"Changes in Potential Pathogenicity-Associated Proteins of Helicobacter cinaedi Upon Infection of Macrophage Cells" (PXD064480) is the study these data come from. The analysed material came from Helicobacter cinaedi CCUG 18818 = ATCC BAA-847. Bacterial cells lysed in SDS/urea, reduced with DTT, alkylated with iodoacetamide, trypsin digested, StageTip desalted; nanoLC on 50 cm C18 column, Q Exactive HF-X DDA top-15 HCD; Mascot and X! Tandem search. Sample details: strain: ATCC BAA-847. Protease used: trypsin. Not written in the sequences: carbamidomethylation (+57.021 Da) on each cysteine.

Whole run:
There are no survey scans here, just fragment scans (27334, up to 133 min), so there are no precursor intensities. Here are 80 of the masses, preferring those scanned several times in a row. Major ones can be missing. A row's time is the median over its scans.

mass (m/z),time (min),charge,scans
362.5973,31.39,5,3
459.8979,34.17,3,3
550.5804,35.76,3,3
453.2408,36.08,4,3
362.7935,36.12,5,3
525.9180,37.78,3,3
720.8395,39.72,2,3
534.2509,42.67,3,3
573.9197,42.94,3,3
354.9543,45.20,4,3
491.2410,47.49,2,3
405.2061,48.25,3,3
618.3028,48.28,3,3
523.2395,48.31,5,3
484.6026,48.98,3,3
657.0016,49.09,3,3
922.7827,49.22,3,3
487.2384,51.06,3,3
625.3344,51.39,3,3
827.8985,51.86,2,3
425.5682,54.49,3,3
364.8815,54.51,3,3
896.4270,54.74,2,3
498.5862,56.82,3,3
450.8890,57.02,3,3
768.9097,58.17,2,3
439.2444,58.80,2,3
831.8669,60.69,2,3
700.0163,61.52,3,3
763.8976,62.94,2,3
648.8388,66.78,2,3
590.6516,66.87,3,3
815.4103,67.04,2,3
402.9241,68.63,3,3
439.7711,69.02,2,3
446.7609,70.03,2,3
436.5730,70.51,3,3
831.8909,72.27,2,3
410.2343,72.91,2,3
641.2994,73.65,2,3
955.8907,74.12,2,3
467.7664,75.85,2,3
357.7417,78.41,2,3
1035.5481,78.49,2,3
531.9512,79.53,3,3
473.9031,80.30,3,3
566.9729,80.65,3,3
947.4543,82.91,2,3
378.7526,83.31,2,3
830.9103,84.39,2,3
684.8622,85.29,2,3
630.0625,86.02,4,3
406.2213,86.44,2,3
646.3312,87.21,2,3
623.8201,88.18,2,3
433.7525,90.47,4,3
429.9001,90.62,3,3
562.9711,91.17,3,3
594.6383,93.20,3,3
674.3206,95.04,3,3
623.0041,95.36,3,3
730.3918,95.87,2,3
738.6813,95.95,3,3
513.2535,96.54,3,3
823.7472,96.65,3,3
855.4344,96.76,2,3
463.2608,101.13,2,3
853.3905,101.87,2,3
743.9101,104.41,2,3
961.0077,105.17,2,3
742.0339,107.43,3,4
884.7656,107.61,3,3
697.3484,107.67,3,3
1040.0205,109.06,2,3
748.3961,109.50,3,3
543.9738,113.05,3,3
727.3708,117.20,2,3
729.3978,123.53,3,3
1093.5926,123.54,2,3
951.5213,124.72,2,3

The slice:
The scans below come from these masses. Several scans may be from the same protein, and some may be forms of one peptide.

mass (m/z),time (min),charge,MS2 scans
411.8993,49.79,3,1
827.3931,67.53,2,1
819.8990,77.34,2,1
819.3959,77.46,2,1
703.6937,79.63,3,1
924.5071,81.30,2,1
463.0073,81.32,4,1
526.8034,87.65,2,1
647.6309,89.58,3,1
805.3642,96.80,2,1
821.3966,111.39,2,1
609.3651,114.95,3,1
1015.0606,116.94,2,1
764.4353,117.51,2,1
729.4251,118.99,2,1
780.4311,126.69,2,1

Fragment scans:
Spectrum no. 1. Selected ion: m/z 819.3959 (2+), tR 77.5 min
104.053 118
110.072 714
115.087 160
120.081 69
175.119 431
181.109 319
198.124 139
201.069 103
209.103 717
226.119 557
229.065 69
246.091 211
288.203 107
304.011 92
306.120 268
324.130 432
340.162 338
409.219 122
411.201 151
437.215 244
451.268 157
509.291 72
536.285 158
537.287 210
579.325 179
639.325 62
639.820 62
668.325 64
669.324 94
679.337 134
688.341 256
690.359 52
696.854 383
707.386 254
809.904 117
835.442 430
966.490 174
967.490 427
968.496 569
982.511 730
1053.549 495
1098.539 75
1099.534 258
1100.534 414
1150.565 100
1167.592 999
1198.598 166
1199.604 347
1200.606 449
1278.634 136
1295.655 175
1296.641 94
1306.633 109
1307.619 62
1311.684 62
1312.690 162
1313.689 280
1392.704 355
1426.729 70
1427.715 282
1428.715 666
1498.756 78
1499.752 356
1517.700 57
Hits: {"MNPQNAFQQQYIR": "secure, 99%"}
Ion assignments:
104.053 118 imm M
110.072 714 ?
115.087 160 ?
120.081 69 imm F
175.119 431 y1+
181.109 319 ?
198.124 139 ?
201.069 103 ?
209.103 717 ?
226.119 557 ?
229.065 69 b2-NH3+
246.091 211 b2+
288.203 107 y2+
304.011 92 ?
306.120 268 ?
324.130 432 ?
340.162 338 int(NPQ)
409.219 122 ?
411.201 151 int(PQNA)
437.215 244 ?
451.268 157 y3+
509.291 72 ?
536.285 158 ?
537.287 210 ?
579.325 179 y4+
639.325 62 ?
639.820 62 y10-NH3++
668.325 64 ?
669.324 94 ?
679.337 134 ?
688.341 256 y11-NH3++
690.359 52 y5-NH3+
696.854 383 y11++
707.386 254 y5+
809.904 117 ?
835.442 430 y6+
966.490 174 ?
967.490 427 ?
968.496 569 ?
982.511 730 y7+
1053.549 495 y8+
1098.539 75 ?
1099.534 258 ?
1100.534 414 ?
1150.565 100 y9-NH3+
1167.592 999 y9+
1198.598 166 ?
1199.604 347 ?
1200.606 449 ?
1278.634 136 y10-NH3+
1295.655 175 y10+
1296.641 94 ?
1306.633 109 ?
1307.619 62 ?
1311.684 62 ?
1312.690 162 ?
1313.689 280 ?
1392.704 355 y11+
1426.729 70 ?
1427.715 282 ?
1428.715 666 ?
1498.756 78 ?
1499.752 356 ?
1517.700 57 ?

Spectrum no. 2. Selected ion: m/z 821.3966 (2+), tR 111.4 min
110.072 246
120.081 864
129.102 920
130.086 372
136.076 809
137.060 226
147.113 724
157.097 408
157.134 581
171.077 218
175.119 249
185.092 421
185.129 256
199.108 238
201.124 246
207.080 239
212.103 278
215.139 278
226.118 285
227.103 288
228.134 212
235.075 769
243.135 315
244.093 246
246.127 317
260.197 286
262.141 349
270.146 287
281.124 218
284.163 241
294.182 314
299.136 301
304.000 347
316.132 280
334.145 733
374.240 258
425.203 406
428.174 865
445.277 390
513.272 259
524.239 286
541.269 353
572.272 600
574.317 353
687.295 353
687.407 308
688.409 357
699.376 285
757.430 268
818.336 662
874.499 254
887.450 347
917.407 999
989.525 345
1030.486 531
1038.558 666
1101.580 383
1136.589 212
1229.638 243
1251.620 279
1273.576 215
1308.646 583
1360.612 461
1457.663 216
Hits: {"ALPSNEIVMDFYDK": "secure, 99%"}
Ion assignments:
110.072 246 ?
120.081 864 imm F
129.102 920 y1-H2O+
130.086 372 y1-NH3+
136.076 809 imm Y
137.060 226 ?
147.113 724 y1+
157.097 408 ?
157.134 581 a2+
171.077 218 ?
175.119 249 ?
185.092 421 ?
185.129 256 b2+
199.108 238 ?
201.124 246 ?
207.080 239 ?
212.103 278 ?
215.139 278 ?
226.118 285 ?
227.103 288 ?
228.134 212 ?
235.075 769 ?
243.135 315 ?
244.093 246 ?
246.127 317 ?
260.197 286 ?
262.141 349 y2+
270.146 287 ?
281.124 218 int(PSN-H2O)
284.163 241 ?
294.182 314 ?
299.136 301 int(PSN)
304.000 347 ?
316.132 280 ?
334.145 733 ?
374.240 258 ?
425.203 406 y3+
428.174 865 ?
445.277 390 ?
513.272 259 ?
524.239 286 ?
541.269 353 ?
572.272 600 y4+
574.317 353 ?
687.295 353 y5+
687.407 308 ?
688.409 357 ?
699.376 285 ?
757.430 268 ?
818.336 662 y6+
874.499 254 ?
887.450 347 ?
917.407 999 y7+
989.525 345 ?
1030.486 531 y8+
1038.558 666 ?
1101.580 383 ?
1136.589 212 ?
1229.638 243 ?
1251.620 279 ?
1273.576 215 y10+
1308.646 583 ?
1360.612 461 y11+
1457.663 216 y12+

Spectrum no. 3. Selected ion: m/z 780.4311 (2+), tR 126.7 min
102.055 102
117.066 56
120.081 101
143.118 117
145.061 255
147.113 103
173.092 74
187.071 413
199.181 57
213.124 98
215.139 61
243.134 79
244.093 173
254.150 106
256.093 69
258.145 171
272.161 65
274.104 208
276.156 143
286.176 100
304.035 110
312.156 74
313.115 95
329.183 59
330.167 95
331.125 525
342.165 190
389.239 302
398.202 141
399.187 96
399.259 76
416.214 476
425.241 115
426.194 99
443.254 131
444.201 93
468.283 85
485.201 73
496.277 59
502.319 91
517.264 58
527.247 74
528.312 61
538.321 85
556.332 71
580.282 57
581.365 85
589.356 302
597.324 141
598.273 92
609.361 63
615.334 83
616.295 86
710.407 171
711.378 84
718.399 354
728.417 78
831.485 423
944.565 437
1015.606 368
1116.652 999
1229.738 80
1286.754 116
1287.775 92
Hits: {"SGEGITALIESIIEK": "secure, 99%"}
Ion assignments:
102.055 102 imm E
117.066 56 a2+
120.081 101 ?
143.118 117 ?
145.061 255 b2+
147.113 103 y1+
173.092 74 int(TA)
187.071 413 int(GE)
199.181 57 ?
213.124 98 ?
215.139 61 int(IT)
243.134 79 int(IE)
244.093 173 int(GEG)
254.150 106 int(GIT-H2O)
256.093 69 b3-H2O+
258.145 171 y2-H2O+
272.161 65 int(GIT)
274.104 208 b3+
276.156 143 y2+
286.176 100 int(ITA)
304.035 110 ?
312.156 74 int(IES-H2O)
313.115 95 b4-H2O+
329.183 59 ?
330.167 95 int(IES)
331.125 525 b4+
342.165 190 ?
389.239 302 y3+
398.202 141 ?
399.187 96 ?
399.259 76 int(ITAL)
416.214 476 ?
425.241 115 ?
426.194 99 b5-H2O+
443.254 131 ?
444.201 93 ?
468.283 85 ?
485.201 73 ?
496.277 59 ?
502.319 91 y4+
517.264 58 ?
527.247 74 b6-H2O+
528.312 61 ?
538.321 85 ?
556.332 71 ?
580.282 57 ?
581.365 85 ?
589.356 302 y5+
597.324 141 ?
598.273 92 ?
609.361 63 ?
615.334 83 ?
616.295 86 b7+
710.407 171 ?
711.378 84 ?
718.399 354 y6+
728.417 78 ?
831.485 423 y7+
944.565 437 y8+
1015.606 368 y9+
1116.652 999 y10+
1229.738 80 y11+
1286.754 116 y12+
1287.775 92 ?

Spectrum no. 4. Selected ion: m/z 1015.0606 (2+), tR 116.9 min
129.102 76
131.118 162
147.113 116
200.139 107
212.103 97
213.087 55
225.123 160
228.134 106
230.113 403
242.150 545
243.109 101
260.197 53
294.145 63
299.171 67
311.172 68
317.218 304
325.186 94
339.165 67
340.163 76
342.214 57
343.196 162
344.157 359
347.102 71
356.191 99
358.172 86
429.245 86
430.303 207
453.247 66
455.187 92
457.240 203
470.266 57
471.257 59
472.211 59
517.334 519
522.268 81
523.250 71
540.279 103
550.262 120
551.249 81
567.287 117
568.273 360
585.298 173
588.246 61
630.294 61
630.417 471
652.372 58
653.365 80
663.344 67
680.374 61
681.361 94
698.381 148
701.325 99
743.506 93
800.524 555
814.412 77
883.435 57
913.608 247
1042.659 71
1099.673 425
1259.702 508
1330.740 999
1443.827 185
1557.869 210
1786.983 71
Hits: {"IQTQNIACGEIGILSLGLK as its M+1 isotope": "secure, 99%"}
Ion assignments:
129.102 76 y1-H2O+
131.118 162 ?
147.113 116 y1+
200.139 107 int(NI-CO)
212.103 97 int(QT-H2O)
213.087 55 ?
225.123 160 b2-NH3+
228.134 106 int(NI)
230.113 403 int(QT)
242.150 545 b2+
243.109 101 int(QN)
260.197 53 y2+
294.145 63 ?
299.171 67 int(NIA)
311.172 68 ?
317.218 304 y3+
325.186 94 b3-H2O+
339.165 67 ?
340.163 76 int(QTQ-H2O)
342.214 57 ?
343.196 162 b3+
344.157 359 int(TQN)
347.102 71 int(CGE)
356.191 99 int(QNI)
358.172 86 int(QTQ)
429.245 86 ?
430.303 207 y4+
453.247 66 b4-H2O+
455.187 92 ?
457.240 203 int(TQNI)
470.266 57 ?
471.257 59 b4+
472.211 59 ?
517.334 519 y5+
522.268 81 ?
523.250 71 ?
540.279 103 ?
550.262 120 ?
551.249 81 ?
567.287 117 b5-H2O+
568.273 360 b5-NH3+
585.298 173 b5+
588.246 61 ?
630.294 61 ?
630.417 471 y6+
652.372 58 ?
653.365 80 ?
663.344 67 ?
680.374 61 b6-H2O+
681.361 94 b6-NH3+
698.381 148 b6+
701.325 99 ?
743.506 93 y7+
800.524 555 y8+
814.412 77 ?
883.435 57 ?
913.608 247 y9+
1042.659 71 y10+
1099.673 425 y11+
1259.702 508 y12+
1330.740 999 y13+
1443.827 185 y14+
1557.869 210 y15+
1786.983 71 y17+

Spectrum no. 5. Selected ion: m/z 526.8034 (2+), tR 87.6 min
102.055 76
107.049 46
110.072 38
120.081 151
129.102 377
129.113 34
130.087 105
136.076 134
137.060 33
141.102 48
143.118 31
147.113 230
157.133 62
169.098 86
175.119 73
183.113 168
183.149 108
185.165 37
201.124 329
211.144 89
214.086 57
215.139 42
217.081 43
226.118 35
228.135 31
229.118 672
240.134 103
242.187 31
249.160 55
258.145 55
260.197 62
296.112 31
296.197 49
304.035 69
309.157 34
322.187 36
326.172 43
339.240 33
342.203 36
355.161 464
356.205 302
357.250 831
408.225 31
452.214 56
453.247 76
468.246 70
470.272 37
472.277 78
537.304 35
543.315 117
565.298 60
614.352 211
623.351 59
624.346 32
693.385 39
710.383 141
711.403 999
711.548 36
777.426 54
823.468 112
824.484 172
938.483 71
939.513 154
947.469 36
Hits: {"IDLPAADPLK": "secure, 99%"}
Ion assignments:
102.055 76 ?
107.049 46 ?
110.072 38 ?
120.081 151 ?
129.102 377 y1-H2O+
129.113 34 ?
130.087 105 y1-NH3+
136.076 134 ?
137.060 33 ?
141.102 48 int(PA-CO)
143.118 31 ?
147.113 230 y1+
157.133 62 ?
169.098 86 int(PA)
175.119 73 ?
183.113 168 ?
183.149 108 int(LP-CO)
185.165 37 ?
201.124 329 a2+
211.144 89 int(LP)
214.086 57 ?
215.139 42 ?
217.081 43 ?
226.118 35 ?
228.135 31 ?
229.118 672 b2+
240.134 103 int(PAA)
242.187 31 y2-H2O+
249.160 55 ?
258.145 55 ?
260.197 62 y2+
296.112 31 ?
296.197 49 ?
304.035 69 ?
309.157 34 ?
322.187 36 ?
326.172 43 int(DLP)
339.240 33 y3-H2O+
342.203 36 b3+
355.161 464 int(PAAD)
356.205 302 y7++
357.250 831 y3+
408.225 31 ?
452.214 56 int(PAADP)
453.247 76 ?
468.246 70 ?
470.272 37 ?
472.277 78 y4+
537.304 35 ?
543.315 117 y5+
565.298 60 int(PAADPL)
614.352 211 y6+
623.351 59 ?
624.346 32 ?
693.385 39 y7-H2O+
710.383 141 ?
711.403 999 y7+
711.548 36 ?
777.426 54 ?
823.468 112 ?
824.484 172 y8+
938.483 71 ?
939.513 154 y9+
947.469 36 ?

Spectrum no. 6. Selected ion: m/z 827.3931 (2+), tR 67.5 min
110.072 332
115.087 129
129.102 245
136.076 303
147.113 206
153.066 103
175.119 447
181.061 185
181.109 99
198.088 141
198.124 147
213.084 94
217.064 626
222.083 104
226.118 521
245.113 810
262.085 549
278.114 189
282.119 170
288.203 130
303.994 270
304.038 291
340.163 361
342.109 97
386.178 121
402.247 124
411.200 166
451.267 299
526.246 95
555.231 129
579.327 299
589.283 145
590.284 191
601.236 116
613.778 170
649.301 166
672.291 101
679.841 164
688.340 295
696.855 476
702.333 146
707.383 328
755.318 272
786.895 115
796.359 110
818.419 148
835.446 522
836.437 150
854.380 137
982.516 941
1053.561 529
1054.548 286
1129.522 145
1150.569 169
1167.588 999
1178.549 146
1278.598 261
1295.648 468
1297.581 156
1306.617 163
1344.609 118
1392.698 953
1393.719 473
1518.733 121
Against scan 1, this peptide measures about 15.99 Da heavier. Recurring here: scan 1's y5+, y6+, y7+, y8+, y9+, y10+, y11+ and y11++. Shifted by that mass: scan 1's b2+ to 262.085.
Hits: {"M[Oxidation]NPQNAFQQQYIR": "secure, 99%"}
Ion assignments:
110.072 332 ?
115.087 129 ?
129.102 245 ?
136.076 303 imm Y
147.113 206 ?
153.066 103 ?
175.119 447 y1+
181.061 185 ?
181.109 99 ?
198.088 141 b2-CH4SO+
198.124 147 int(PQ-CO)
213.084 94 ?
217.064 626 ?
222.083 104 ?
226.118 521 int(PQ)
245.113 810 ?
262.085 549 b2+
278.114 189 ?
282.119 170 ?
288.203 130 y2+
303.994 270 ?
304.038 291 ?
340.163 361 int(NPQ)
342.109 97 b3-NH3+
386.178 121 ?
402.247 124 ?
411.200 166 int(PQNA)
451.267 299 y3+
526.246 95 ?
555.231 129 ?
579.327 299 y4+
589.283 145 ?
590.284 191 ?
601.236 116 b5+
613.778 170 ?
649.301 166 ?
672.291 101 ?
679.841 164 ?
688.340 295 y11-NH3++
696.855 476 y11++
702.333 146 ?
707.383 328 y5+
755.318 272 ?
786.895 115 ?
796.359 110 ?
818.419 148 y6-NH3+
835.446 522 y6+
836.437 150 ?
854.380 137 ?
982.516 941 y7+
1053.561 529 y8+
1054.548 286 ?
1129.522 145 ?
1150.569 169 y9-NH3+
1167.588 999 y9+
1178.549 146 ?
1278.598 261 ?
1295.648 468 y10+
1297.581 156 ?
1306.617 163 ?
1344.609 118 ?
1392.698 953 y11+
1393.719 473 ?
1518.733 121 ?

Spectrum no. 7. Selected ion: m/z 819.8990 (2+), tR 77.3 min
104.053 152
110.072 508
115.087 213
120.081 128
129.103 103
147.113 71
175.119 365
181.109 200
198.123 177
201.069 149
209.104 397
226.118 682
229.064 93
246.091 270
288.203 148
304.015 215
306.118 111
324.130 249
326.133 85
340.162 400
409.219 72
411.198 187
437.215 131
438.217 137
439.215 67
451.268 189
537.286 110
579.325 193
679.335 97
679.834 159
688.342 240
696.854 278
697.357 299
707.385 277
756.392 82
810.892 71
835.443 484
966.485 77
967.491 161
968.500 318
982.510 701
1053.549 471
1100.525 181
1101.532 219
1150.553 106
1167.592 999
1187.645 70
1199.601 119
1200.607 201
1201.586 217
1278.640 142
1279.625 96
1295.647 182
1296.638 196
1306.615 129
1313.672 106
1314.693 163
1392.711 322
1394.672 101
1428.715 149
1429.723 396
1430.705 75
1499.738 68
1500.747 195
Hits: {"MNPQNAFQQQYIR as its M+1 isotope": "secure, 99%"}
Ion assignments:
104.053 152 imm M
110.072 508 ?
115.087 213 ?
120.081 128 imm F
129.103 103 ?
147.113 71 ?
175.119 365 y1+
181.109 200 ?
198.123 177 int(PQ-CO)
201.069 149 ?
209.104 397 ?
226.118 682 int(PQ)
229.064 93 b2-NH3+
246.091 270 b2+
288.203 148 y2+
304.015 215 ?
306.118 111 ?
324.130 249 ?
326.133 85 ?
340.162 400 int(NPQ)
409.219 72 ?
411.198 187 int(PQNA)
437.215 131 ?
438.217 137 ?
439.215 67 ?
451.268 189 y3+
537.286 110 ?
579.325 193 y4+
679.335 97 ?
679.834 159 ?
688.342 240 y11-NH3++
696.854 278 y11++
697.357 299 y11++ iso1
707.385 277 y5+
756.392 82 ?
810.892 71 parent-NH3++
835.443 484 y6+
966.485 77 ?
967.491 161 ?
968.500 318 ?
982.510 701 y7+
1053.549 471 y8+
1100.525 181 ?
1101.532 219 ?
1150.553 106 ?
1167.592 999 y9+
1187.645 70 ?
1199.601 119 ?
1200.607 201 ?
1201.586 217 ?
1278.640 142 ?
1279.625 96 ?
1295.647 182 y10+
1296.638 196 ?
1306.615 129 ?
1313.672 106 ?
1314.693 163 ?
1392.711 322 y11+
1394.672 101 ?
1428.715 149 ?
1429.723 396 ?
1430.705 75 ?
1499.738 68 ?
1500.747 195 ?

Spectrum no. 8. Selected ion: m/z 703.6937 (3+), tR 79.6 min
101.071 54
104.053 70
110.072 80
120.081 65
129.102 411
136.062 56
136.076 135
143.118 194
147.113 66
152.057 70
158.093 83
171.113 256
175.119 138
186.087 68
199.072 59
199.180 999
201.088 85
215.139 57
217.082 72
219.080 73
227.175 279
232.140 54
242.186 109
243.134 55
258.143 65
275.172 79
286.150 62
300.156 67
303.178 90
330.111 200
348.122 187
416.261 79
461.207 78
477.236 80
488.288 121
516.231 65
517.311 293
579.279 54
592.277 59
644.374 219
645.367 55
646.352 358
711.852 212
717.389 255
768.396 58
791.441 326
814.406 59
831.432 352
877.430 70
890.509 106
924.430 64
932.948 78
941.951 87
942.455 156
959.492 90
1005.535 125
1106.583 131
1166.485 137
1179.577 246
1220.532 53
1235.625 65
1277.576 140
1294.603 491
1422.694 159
Hits: no confident match
Several fragments fit a peptide of similar m/z: VAETDVFGVNVQK, charge 2, m/z 703.37; its peaks: 147.113 -> y1+; 171.113 -> b2+; 275.172 -> y2+; 300.156 -> b3+; 516.231 -> b5+; 644.374 -> y6+; 791.441 -> y7+; 890.509 -> y8+; 1005.535 -> y9+; 1106.583 -> y10+; 1235.625 -> y11+

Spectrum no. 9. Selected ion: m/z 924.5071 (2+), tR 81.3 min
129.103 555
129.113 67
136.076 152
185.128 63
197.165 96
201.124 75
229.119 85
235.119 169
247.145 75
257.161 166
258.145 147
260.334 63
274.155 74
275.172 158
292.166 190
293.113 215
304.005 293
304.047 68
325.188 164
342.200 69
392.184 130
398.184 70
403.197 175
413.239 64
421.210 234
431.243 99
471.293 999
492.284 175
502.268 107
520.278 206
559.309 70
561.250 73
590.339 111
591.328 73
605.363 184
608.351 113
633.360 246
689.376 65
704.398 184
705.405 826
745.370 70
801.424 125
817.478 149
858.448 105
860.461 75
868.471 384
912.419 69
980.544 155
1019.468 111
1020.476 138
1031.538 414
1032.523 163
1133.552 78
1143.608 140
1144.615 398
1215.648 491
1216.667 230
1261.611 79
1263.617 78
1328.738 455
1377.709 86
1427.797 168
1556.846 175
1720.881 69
Hits: {"KYEVLALYYPHPVQK": "secure, 99%"}
Ion assignments:
129.103 555 y1-H2O+
129.113 67 ?
136.076 152 imm Y
185.128 63 int(LA)
197.165 96 ?
201.124 75 int(EV-CO)
229.119 85 int(EV)
235.119 169 int(PH)
247.145 75 ?
257.161 166 y2-H2O+
258.145 147 y2-NH3+
260.334 63 ?
274.155 74 b2-H2O+
275.172 158 y2+
292.166 190 b2+
293.113 215 int(YE)
304.005 293 ?
304.047 68 ?
325.188 164 int(PVQ)
342.200 69 int(EVL)
392.184 130 int(YEV)
398.184 70 int(YPH)
403.197 175 b3-H2O+
413.239 64 int(EVLA)
421.210 234 b3+
431.243 99 int(PHPV)
471.293 999 y4+
492.284 175 a4+
502.268 107 b4-H2O+
520.278 206 b4+
559.309 70 ?
561.250 73 int(YYPH)
590.339 111 ?
591.328 73 y5-NH3+
605.363 184 a5+
608.351 113 y5+
633.360 246 b5+
689.376 65 ?
704.398 184 b6+
705.405 826 y6+
745.370 70 ?
801.424 125 ?
817.478 149 b7+
858.448 105 ?
860.461 75 y14++
868.471 384 y7+
912.419 69 ?
980.544 155 b8+
1019.468 111 ?
1020.476 138 ?
1031.538 414 y8+
1032.523 163 ?
1133.552 78 ?
1143.608 140 b9+
1144.615 398 y9+
1215.648 491 y10+
1216.667 230 ?
1261.611 79 ?
1263.617 78 ?
1328.738 455 y11+
1377.709 86 b11+
1427.797 168 y12+
1556.846 175 y13+
1720.881 69 ?

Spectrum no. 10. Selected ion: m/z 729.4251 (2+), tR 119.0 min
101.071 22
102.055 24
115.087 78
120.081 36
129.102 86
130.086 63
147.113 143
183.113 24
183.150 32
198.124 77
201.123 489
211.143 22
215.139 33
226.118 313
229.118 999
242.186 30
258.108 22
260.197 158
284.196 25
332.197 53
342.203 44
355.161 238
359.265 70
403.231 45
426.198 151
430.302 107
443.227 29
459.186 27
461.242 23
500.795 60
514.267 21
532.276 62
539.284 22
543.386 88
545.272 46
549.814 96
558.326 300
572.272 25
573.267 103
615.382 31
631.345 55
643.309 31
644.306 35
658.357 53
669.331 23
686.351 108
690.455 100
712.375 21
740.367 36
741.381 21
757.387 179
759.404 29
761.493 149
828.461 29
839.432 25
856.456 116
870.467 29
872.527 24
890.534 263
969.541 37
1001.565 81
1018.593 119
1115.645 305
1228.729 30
Hits: {"VELPQEAFLAVLK as its M+1 isotope": "secure, 99%"}
Ion assignments:
101.071 22 imm Q
102.055 24 imm E
115.087 78 ?
120.081 36 imm F
129.102 86 y1-H2O+
130.086 63 y1-NH3+
147.113 143 y1+
183.113 24 ?
183.150 32 int(LP-CO)
198.124 77 int(PQ-CO)
201.123 489 a2+
211.143 22 int(LP)
215.139 33 ?
226.118 313 int(PQ)
229.118 999 b2+
242.186 30 y2-H2O+
258.108 22 int(QE)
260.197 158 y2+
284.196 25 int(LAV)
332.197 53 int(AFL)
342.203 44 b3+
355.161 238 int(PQE)
359.265 70 y3+
403.231 45 int(AFLA)
426.198 151 int(PQEA)
430.302 107 y4+
443.227 29 ?
459.186 27 ?
461.242 23 int(EAFL)
500.795 60 y9-H2O++
514.267 21 ?
532.276 62 ?
539.284 22 ?
543.386 88 y5+
545.272 46 ?
549.814 96 y10-NH3++
558.326 300 y10++
572.272 25 ?
573.267 103 int(PQEAF)
615.382 31 ?
631.345 55 ?
643.309 31 ?
644.306 35 ?
658.357 53 ?
669.331 23 ?
686.351 108 int(PQEAFL)
690.455 100 y6+
712.375 21 ?
740.367 36 ?
741.381 21 ?
757.387 179 ?
759.404 29 ?
761.493 149 y7+
828.461 29 ?
839.432 25 ?
856.456 116 ?
870.467 29 ?
872.527 24 y8-H2O+
890.534 263 y8+
969.541 37 ?
1001.565 81 y9-NH3+
1018.593 119 y9+
1115.645 305 y10+
1228.729 30 y11+

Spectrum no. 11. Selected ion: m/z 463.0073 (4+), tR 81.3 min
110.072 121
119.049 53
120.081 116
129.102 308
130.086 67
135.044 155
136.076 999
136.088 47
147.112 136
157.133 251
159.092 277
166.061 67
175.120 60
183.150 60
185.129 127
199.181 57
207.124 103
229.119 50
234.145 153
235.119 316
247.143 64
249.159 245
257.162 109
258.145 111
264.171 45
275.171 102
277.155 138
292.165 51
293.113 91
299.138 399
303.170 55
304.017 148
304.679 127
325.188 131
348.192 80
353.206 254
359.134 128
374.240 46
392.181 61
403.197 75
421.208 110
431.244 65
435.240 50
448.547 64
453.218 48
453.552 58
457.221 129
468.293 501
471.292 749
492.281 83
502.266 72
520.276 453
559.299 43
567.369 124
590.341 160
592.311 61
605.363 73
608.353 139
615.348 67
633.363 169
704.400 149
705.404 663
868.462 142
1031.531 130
Hits: {"KYEVLALYYPHPVQK as its M+1 isotope": "secure, 99%"}
Ion assignments:
110.072 121 imm H
119.049 53 ?
120.081 116 ?
129.102 308 y1-H2O+
130.086 67 y1-NH3+
135.044 155 ?
136.076 999 imm Y
136.088 47 ?
147.112 136 y1+
157.133 251 int(LA-CO)
159.092 277 ?
166.061 67 ?
175.120 60 ?
183.150 60 ?
185.129 127 int(LA)
199.181 57 ?
207.124 103 int(PH-CO)
229.119 50 int(EV)
234.145 153 ?
235.119 316 int(PH)
247.143 64 ?
249.159 245 int(LY-CO)
257.162 109 y2-H2O+
258.145 111 y2-NH3+
264.171 45 a2+
275.171 102 y2+
277.155 138 int(LY)
292.165 51 b2+
293.113 91 int(YE)
299.138 399 ?
303.170 55 ?
304.017 148 ?
304.679 127 y5++
325.188 131 int(PVQ)
348.192 80 int(ALY)
353.206 254 y6++
359.134 128 ?
374.240 46 y3+
392.181 61 int(YEV)
403.197 75 b3-H2O+
421.208 110 b3+
431.244 65 ?
435.240 50 ?
448.547 64 ?
453.218 48 ?
453.552 58 ?
457.221 129 ?
468.293 501 ?
471.292 749 y4+
492.281 83 a4+
502.266 72 b4-H2O+
520.276 453 b4+
559.299 43 int(PHPVQ)
567.369 124 ?
590.341 160 ?
592.311 61 ?
605.363 73 a5+
608.353 139 y5+
615.348 67 b5-H2O+
633.363 169 b5+
704.400 149 b6+
705.404 663 y6+
868.462 142 y7+
1031.531 130 y8+

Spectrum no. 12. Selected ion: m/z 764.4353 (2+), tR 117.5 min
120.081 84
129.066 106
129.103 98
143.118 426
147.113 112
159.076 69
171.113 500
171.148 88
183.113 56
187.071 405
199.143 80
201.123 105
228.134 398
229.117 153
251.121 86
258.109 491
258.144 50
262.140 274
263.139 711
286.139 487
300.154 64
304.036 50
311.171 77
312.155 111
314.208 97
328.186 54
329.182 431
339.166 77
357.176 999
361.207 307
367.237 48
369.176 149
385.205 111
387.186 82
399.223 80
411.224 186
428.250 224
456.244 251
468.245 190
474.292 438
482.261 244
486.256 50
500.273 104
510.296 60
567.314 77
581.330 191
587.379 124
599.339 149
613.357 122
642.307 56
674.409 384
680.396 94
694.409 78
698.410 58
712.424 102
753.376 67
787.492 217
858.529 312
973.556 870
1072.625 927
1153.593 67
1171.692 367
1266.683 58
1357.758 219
Hits: {"VAGEVVDALSIIVDK": "secure, 99%"}
Ion assignments:
120.081 84 ?
129.066 106 int(AG)
129.103 98 y1-H2O+
143.118 426 a2+
147.113 112 y1+
159.076 69 int(GE-CO)
171.113 500 b2+
171.148 88 int(VV-CO)
183.113 56 int(LS-H2O)
187.071 405 int(GE)
199.143 80 int(VV)
201.123 105 int(LS)
228.134 398 b3+
229.117 153 int(EV)
251.121 86 ?
258.109 491 int(AGE)
258.144 50 ?
262.140 274 y2+
263.139 711 ?
286.139 487 int(GEV)
300.154 64 int(DAL)
304.036 50 ?
311.171 77 ?
312.155 111 ?
314.208 97 int(LSI)
328.186 54 int(EVV)
329.182 431 a4+
339.166 77 b4-H2O+
357.176 999 b4+
361.207 307 y3+
367.237 48 ?
369.176 149 ?
385.205 111 ?
387.186 82 int(DALS)
399.223 80 int(VDAL)
411.224 186 ?
428.250 224 a5+
456.244 251 b5+
468.245 190 ?
474.292 438 y4+
482.261 244 ?
486.256 50 ?
500.273 104 ?
510.296 60 ?
567.314 77 ?
581.330 191 ?
587.379 124 y5+
599.339 149 ?
613.357 122 ?
642.307 56 ?
674.409 384 y6+
680.396 94 ?
694.409 78 ?
698.410 58 ?
712.424 102 ?
753.376 67 ?
787.492 217 y7+
858.529 312 y8+
973.556 870 y9+
1072.625 927 y10+
1153.593 67 ?
1171.692 367 y11+
1266.683 58 ?
1357.758 219 y13+

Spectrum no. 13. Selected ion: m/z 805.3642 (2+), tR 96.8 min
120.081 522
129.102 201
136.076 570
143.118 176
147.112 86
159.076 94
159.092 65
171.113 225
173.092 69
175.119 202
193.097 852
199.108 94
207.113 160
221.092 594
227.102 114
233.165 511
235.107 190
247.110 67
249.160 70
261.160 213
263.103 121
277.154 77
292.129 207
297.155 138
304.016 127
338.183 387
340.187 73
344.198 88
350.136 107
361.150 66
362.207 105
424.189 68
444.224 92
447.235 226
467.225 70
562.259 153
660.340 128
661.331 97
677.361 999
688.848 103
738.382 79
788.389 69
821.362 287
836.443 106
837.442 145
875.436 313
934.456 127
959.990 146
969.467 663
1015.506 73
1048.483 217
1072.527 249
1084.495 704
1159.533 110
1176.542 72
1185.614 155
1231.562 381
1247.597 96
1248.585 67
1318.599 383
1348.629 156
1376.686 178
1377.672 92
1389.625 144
Hits: {"GYASFDYEPIEYR": "secure, 99%"}
Ion assignments:
120.081 522 imm F
129.102 201 ?
136.076 570 imm Y
143.118 176 ?
147.112 86 ?
159.076 94 int(AS)
159.092 65 ?
171.113 225 ?
173.092 69 ?
175.119 202 y1+
193.097 852 a2+
199.108 94 int(EP-CO)
207.113 160 int(YA-CO)
221.092 594 b2+
227.102 114 int(EP)
233.165 511 ?
235.107 190 int(YA)
247.110 67 ?
249.160 70 ?
261.160 213 ?
263.103 121 int(FD)
277.154 77 ?
292.129 207 b3+
297.155 138 ?
304.016 127 ?
338.183 387 y2+
340.187 73 int(EPI)
344.198 88 ?
350.136 107 int(SFD)
361.150 66 b4-H2O+
362.207 105 ?
424.189 68 ?
444.224 92 ?
447.235 226 ?
467.225 70 y3+
562.259 153 ?
660.340 128 y5-NH3+
661.331 97 ?
677.361 999 y5+
688.848 103 ?
738.382 79 ?
788.389 69 y6-H2O+
821.362 287 ?
836.443 106 ?
837.442 145 ?
875.436 313 ?
934.456 127 ?
959.990 146 ?
969.467 663 y7+
1015.506 73 ?
1048.483 217 ?
1072.527 249 ?
1084.495 704 y8+
1159.533 110 ?
1176.542 72 ?
1185.614 155 ?
1231.562 381 y9+
1247.597 96 ?
1248.585 67 ?
1318.599 383 y10+
1348.629 156 ?
1376.686 178 ?
1377.672 92 ?
1389.625 144 y11+

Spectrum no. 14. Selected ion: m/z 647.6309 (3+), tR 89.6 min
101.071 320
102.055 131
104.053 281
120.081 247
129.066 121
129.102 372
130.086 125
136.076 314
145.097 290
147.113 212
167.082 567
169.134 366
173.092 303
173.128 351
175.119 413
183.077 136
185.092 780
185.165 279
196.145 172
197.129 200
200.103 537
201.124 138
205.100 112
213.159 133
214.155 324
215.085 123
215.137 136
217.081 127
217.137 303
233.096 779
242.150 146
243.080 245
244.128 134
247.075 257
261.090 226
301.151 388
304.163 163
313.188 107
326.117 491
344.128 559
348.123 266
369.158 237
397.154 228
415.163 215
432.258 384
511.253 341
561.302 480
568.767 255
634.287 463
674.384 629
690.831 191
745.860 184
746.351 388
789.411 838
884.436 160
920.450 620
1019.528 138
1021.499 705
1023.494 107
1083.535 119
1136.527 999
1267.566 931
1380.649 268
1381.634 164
Hits: {"EMTAQIMDTMDIEKER": "secure, 99%"}
Ion assignments:
101.071 320 imm Q
102.055 131 a1+
104.053 281 imm M
120.081 247 ?
129.066 121 ?
129.102 372 ?
130.086 125 ?
136.076 314 ?
145.097 290 int(TA-CO)
147.113 212 ?
167.082 567 ?
169.134 366 ?
173.092 303 int(TA)
173.128 351 ?
175.119 413 y1+
183.077 136 ?
185.092 780 ?
185.165 279 ?
196.145 172 ?
197.129 200 ?
200.103 537 int(AQ)
201.124 138 ?
205.100 112 ?
213.159 133 ?
214.155 324 int(QI-CO)
215.085 123 ?
215.137 136 ?
217.081 127 int(DT)
217.137 303 ?
233.096 779 a2+
242.150 146 int(QI)
243.080 245 b2-H2O+
244.128 134 ?
247.075 257 int(MD)
261.090 226 b2+
301.151 388 int(TAQ)
304.163 163 y2+
313.188 107 int(AQI)
326.117 491 ?
344.128 559 b3-H2O+
348.123 266 int(MDT)
369.158 237 ?
397.154 228 ?
415.163 215 b4-H2O+
432.258 384 y3+
511.253 341 y8++
561.302 480 y4+
568.767 255 y9++
634.287 463 y10++
674.384 629 y5+
690.831 191 y11++
745.860 184 y12-H2O++
746.351 388 y12-NH3++
789.411 838 y6+
884.436 160 ?
920.450 620 y7+
1019.528 138 ?
1021.499 705 y8+
1023.494 107 ?
1083.535 119 ?
1136.527 999 y9+
1267.566 931 y10+
1380.649 268 y11+
1381.634 164 ?

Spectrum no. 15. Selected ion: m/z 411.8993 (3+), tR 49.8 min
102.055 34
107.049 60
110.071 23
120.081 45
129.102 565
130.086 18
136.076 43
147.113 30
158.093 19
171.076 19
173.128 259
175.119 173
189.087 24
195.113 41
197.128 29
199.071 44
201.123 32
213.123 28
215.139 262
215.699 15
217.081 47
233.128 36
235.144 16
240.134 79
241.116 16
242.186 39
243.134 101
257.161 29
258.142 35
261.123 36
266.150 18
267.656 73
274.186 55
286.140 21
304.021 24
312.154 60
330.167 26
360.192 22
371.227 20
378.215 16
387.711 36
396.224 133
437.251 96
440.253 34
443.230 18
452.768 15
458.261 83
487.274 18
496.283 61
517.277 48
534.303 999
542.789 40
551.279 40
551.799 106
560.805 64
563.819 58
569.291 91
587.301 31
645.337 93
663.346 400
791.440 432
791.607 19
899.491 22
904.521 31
Hits: {"IESIKEPYVR": "secure, 99%"}
Ion assignments:
102.055 34 imm E
107.049 60 ?
110.071 23 ?
120.081 45 ?
129.102 565 ?
130.086 18 ?
136.076 43 imm Y
147.113 30 ?
158.093 19 y1-NH3+
171.076 19 ?
173.128 259 int(SI-CO)
175.119 173 y1+
189.087 24 int(ES-CO)
195.113 41 ?
197.128 29 ?
199.071 44 int(ES-H2O)
201.123 32 int(SI)
213.123 28 ?
215.139 262 a2+
215.699 15 ?
217.081 47 int(ES)
233.128 36 int(PY-CO)
235.144 16 ?
240.134 79 int(KE-H2O)
241.116 16 ?
242.186 39 int(IK)
243.134 101 b2+
257.161 29 y2-NH3+
258.142 35 int(KE)
261.123 36 int(PY)
266.150 18 ?
267.656 73 y4++
274.186 55 y2+
286.140 21 ?
304.021 24 ?
312.154 60 b3-H2O+
330.167 26 b3+
360.192 22 int(PYV)
371.227 20 int(IKE)
378.215 16 ?
387.711 36 y6-NH3++
396.224 133 y6++
437.251 96 y3+
440.253 34 ?
443.230 18 ?
452.768 15 y7++
458.261 83 int(ESIK)
487.274 18 y8-H2O++
496.283 61 y8++
517.277 48 y4-NH3+
534.303 999 y4+
542.789 40 ?
551.279 40 ?
551.799 106 y9-H2O++
560.805 64 y9++
563.819 58 ?
569.291 91 ?
587.301 31 ?
645.337 93 y5-H2O+
663.346 400 y5+
791.440 432 y6+
791.607 19 ?
899.491 22 ?
904.521 31 y7+

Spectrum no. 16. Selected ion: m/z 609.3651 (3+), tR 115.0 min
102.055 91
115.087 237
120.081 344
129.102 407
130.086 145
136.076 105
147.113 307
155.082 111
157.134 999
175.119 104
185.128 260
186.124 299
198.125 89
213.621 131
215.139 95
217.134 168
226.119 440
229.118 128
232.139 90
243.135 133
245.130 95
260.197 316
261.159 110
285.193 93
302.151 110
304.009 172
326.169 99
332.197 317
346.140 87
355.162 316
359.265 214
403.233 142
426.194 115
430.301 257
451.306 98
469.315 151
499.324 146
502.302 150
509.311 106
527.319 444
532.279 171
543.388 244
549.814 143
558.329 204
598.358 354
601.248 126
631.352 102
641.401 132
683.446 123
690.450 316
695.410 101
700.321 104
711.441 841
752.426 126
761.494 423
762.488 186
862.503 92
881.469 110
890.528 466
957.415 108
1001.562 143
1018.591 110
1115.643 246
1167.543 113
Hits: {"AIGKVELPQEAFLAVLK": "secure, 99%"}
Ion assignments:
102.055 91 imm E
115.087 237 ?
120.081 344 imm F
129.102 407 y1-H2O+
130.086 145 y1-NH3+
136.076 105 ?
147.113 307 y1+
155.082 111 ?
157.134 999 a2+
175.119 104 ?
185.128 260 b2+
186.124 299 int(GK)
198.125 89 int(PQ-CO)
213.621 131 ?
215.139 95 int(EL-CO)
217.134 168 ?
226.119 440 int(PQ)
229.118 128 int(VE)
232.139 90 ?
243.135 133 int(EL)
245.130 95 ?
260.197 316 y2+
261.159 110 int(FL)
285.193 93 int(GKV)
302.151 110 ?
304.009 172 ?
326.169 99 ?
332.197 317 int(AFL)
346.140 87 ?
355.162 316 int(PQE)
359.265 214 y3+
403.233 142 int(AFLA)
426.194 115 ?
430.301 257 y4+
451.306 98 b5-H2O+
469.315 151 b5+
499.324 146 ?
502.302 150 ?
509.311 106 ?
527.319 444 ?
532.279 171 ?
543.388 244 y5+
549.814 143 y10-NH3++
558.329 204 y10++
598.358 354 b6+
601.248 126 ?
631.352 102 ?
641.401 132 ?
683.446 123 a7+
690.450 316 y6+
695.410 101 ?
700.321 104 ?
711.441 841 b7+
752.426 126 ?
761.494 423 y7+
762.488 186 ?
862.503 92 ?
881.469 110 ?
890.528 466 y8+
957.415 108 ?
1001.562 143 y9-NH3+
1018.591 110 y9+
1115.643 246 y10+
1167.543 113 ?

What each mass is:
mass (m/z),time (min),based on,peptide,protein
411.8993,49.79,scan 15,IESIKEPYVR,lepA
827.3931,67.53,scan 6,M[Oxidation]NPQNAFQQQYIR,lepA
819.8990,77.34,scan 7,MNPQNAFQQQYIR as its M+1 isotope,lepA
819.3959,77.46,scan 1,MNPQNAFQQQYIR,lepA
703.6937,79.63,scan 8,unassigned,-
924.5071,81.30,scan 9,KYEVLALYYPHPVQK,lepA
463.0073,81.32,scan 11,KYEVLALYYPHPVQK as its M+1 isotope,lepA
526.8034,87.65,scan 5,IDLPAADPLK,lepA
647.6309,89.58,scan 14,EMTAQIMDTMDIEKER,lepA
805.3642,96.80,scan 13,GYASFDYEPIEYR,lepA
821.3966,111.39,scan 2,ALPSNEIVMDFYDK,lepA
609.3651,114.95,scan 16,AIGKVELPQEAFLAVLK,lepA
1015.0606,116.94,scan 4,IQTQNIACGEIGILSLGLK as its M+1 isotope,lepA
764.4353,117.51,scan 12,VAGEVVDALSIIVDK,lepA
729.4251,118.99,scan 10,VELPQEAFLAVLK as its M+1 isotope,lepA
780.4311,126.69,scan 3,SGEGITALIESIIEK,lepA

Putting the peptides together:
- Scans 1, 2, 3, 4, 5, 6, 7, 9, 10, 11, 12, 13, 14, 15 and 16: 12 peptides of Elongation factor 4 (lepA, A0AAI8QGQ8). These scans cover residues 1-13, 43-58, 140-149, 172-186, 238-271, 404-413, 453-466, 473-485, 496-510 and 586-602 of its 605 residues.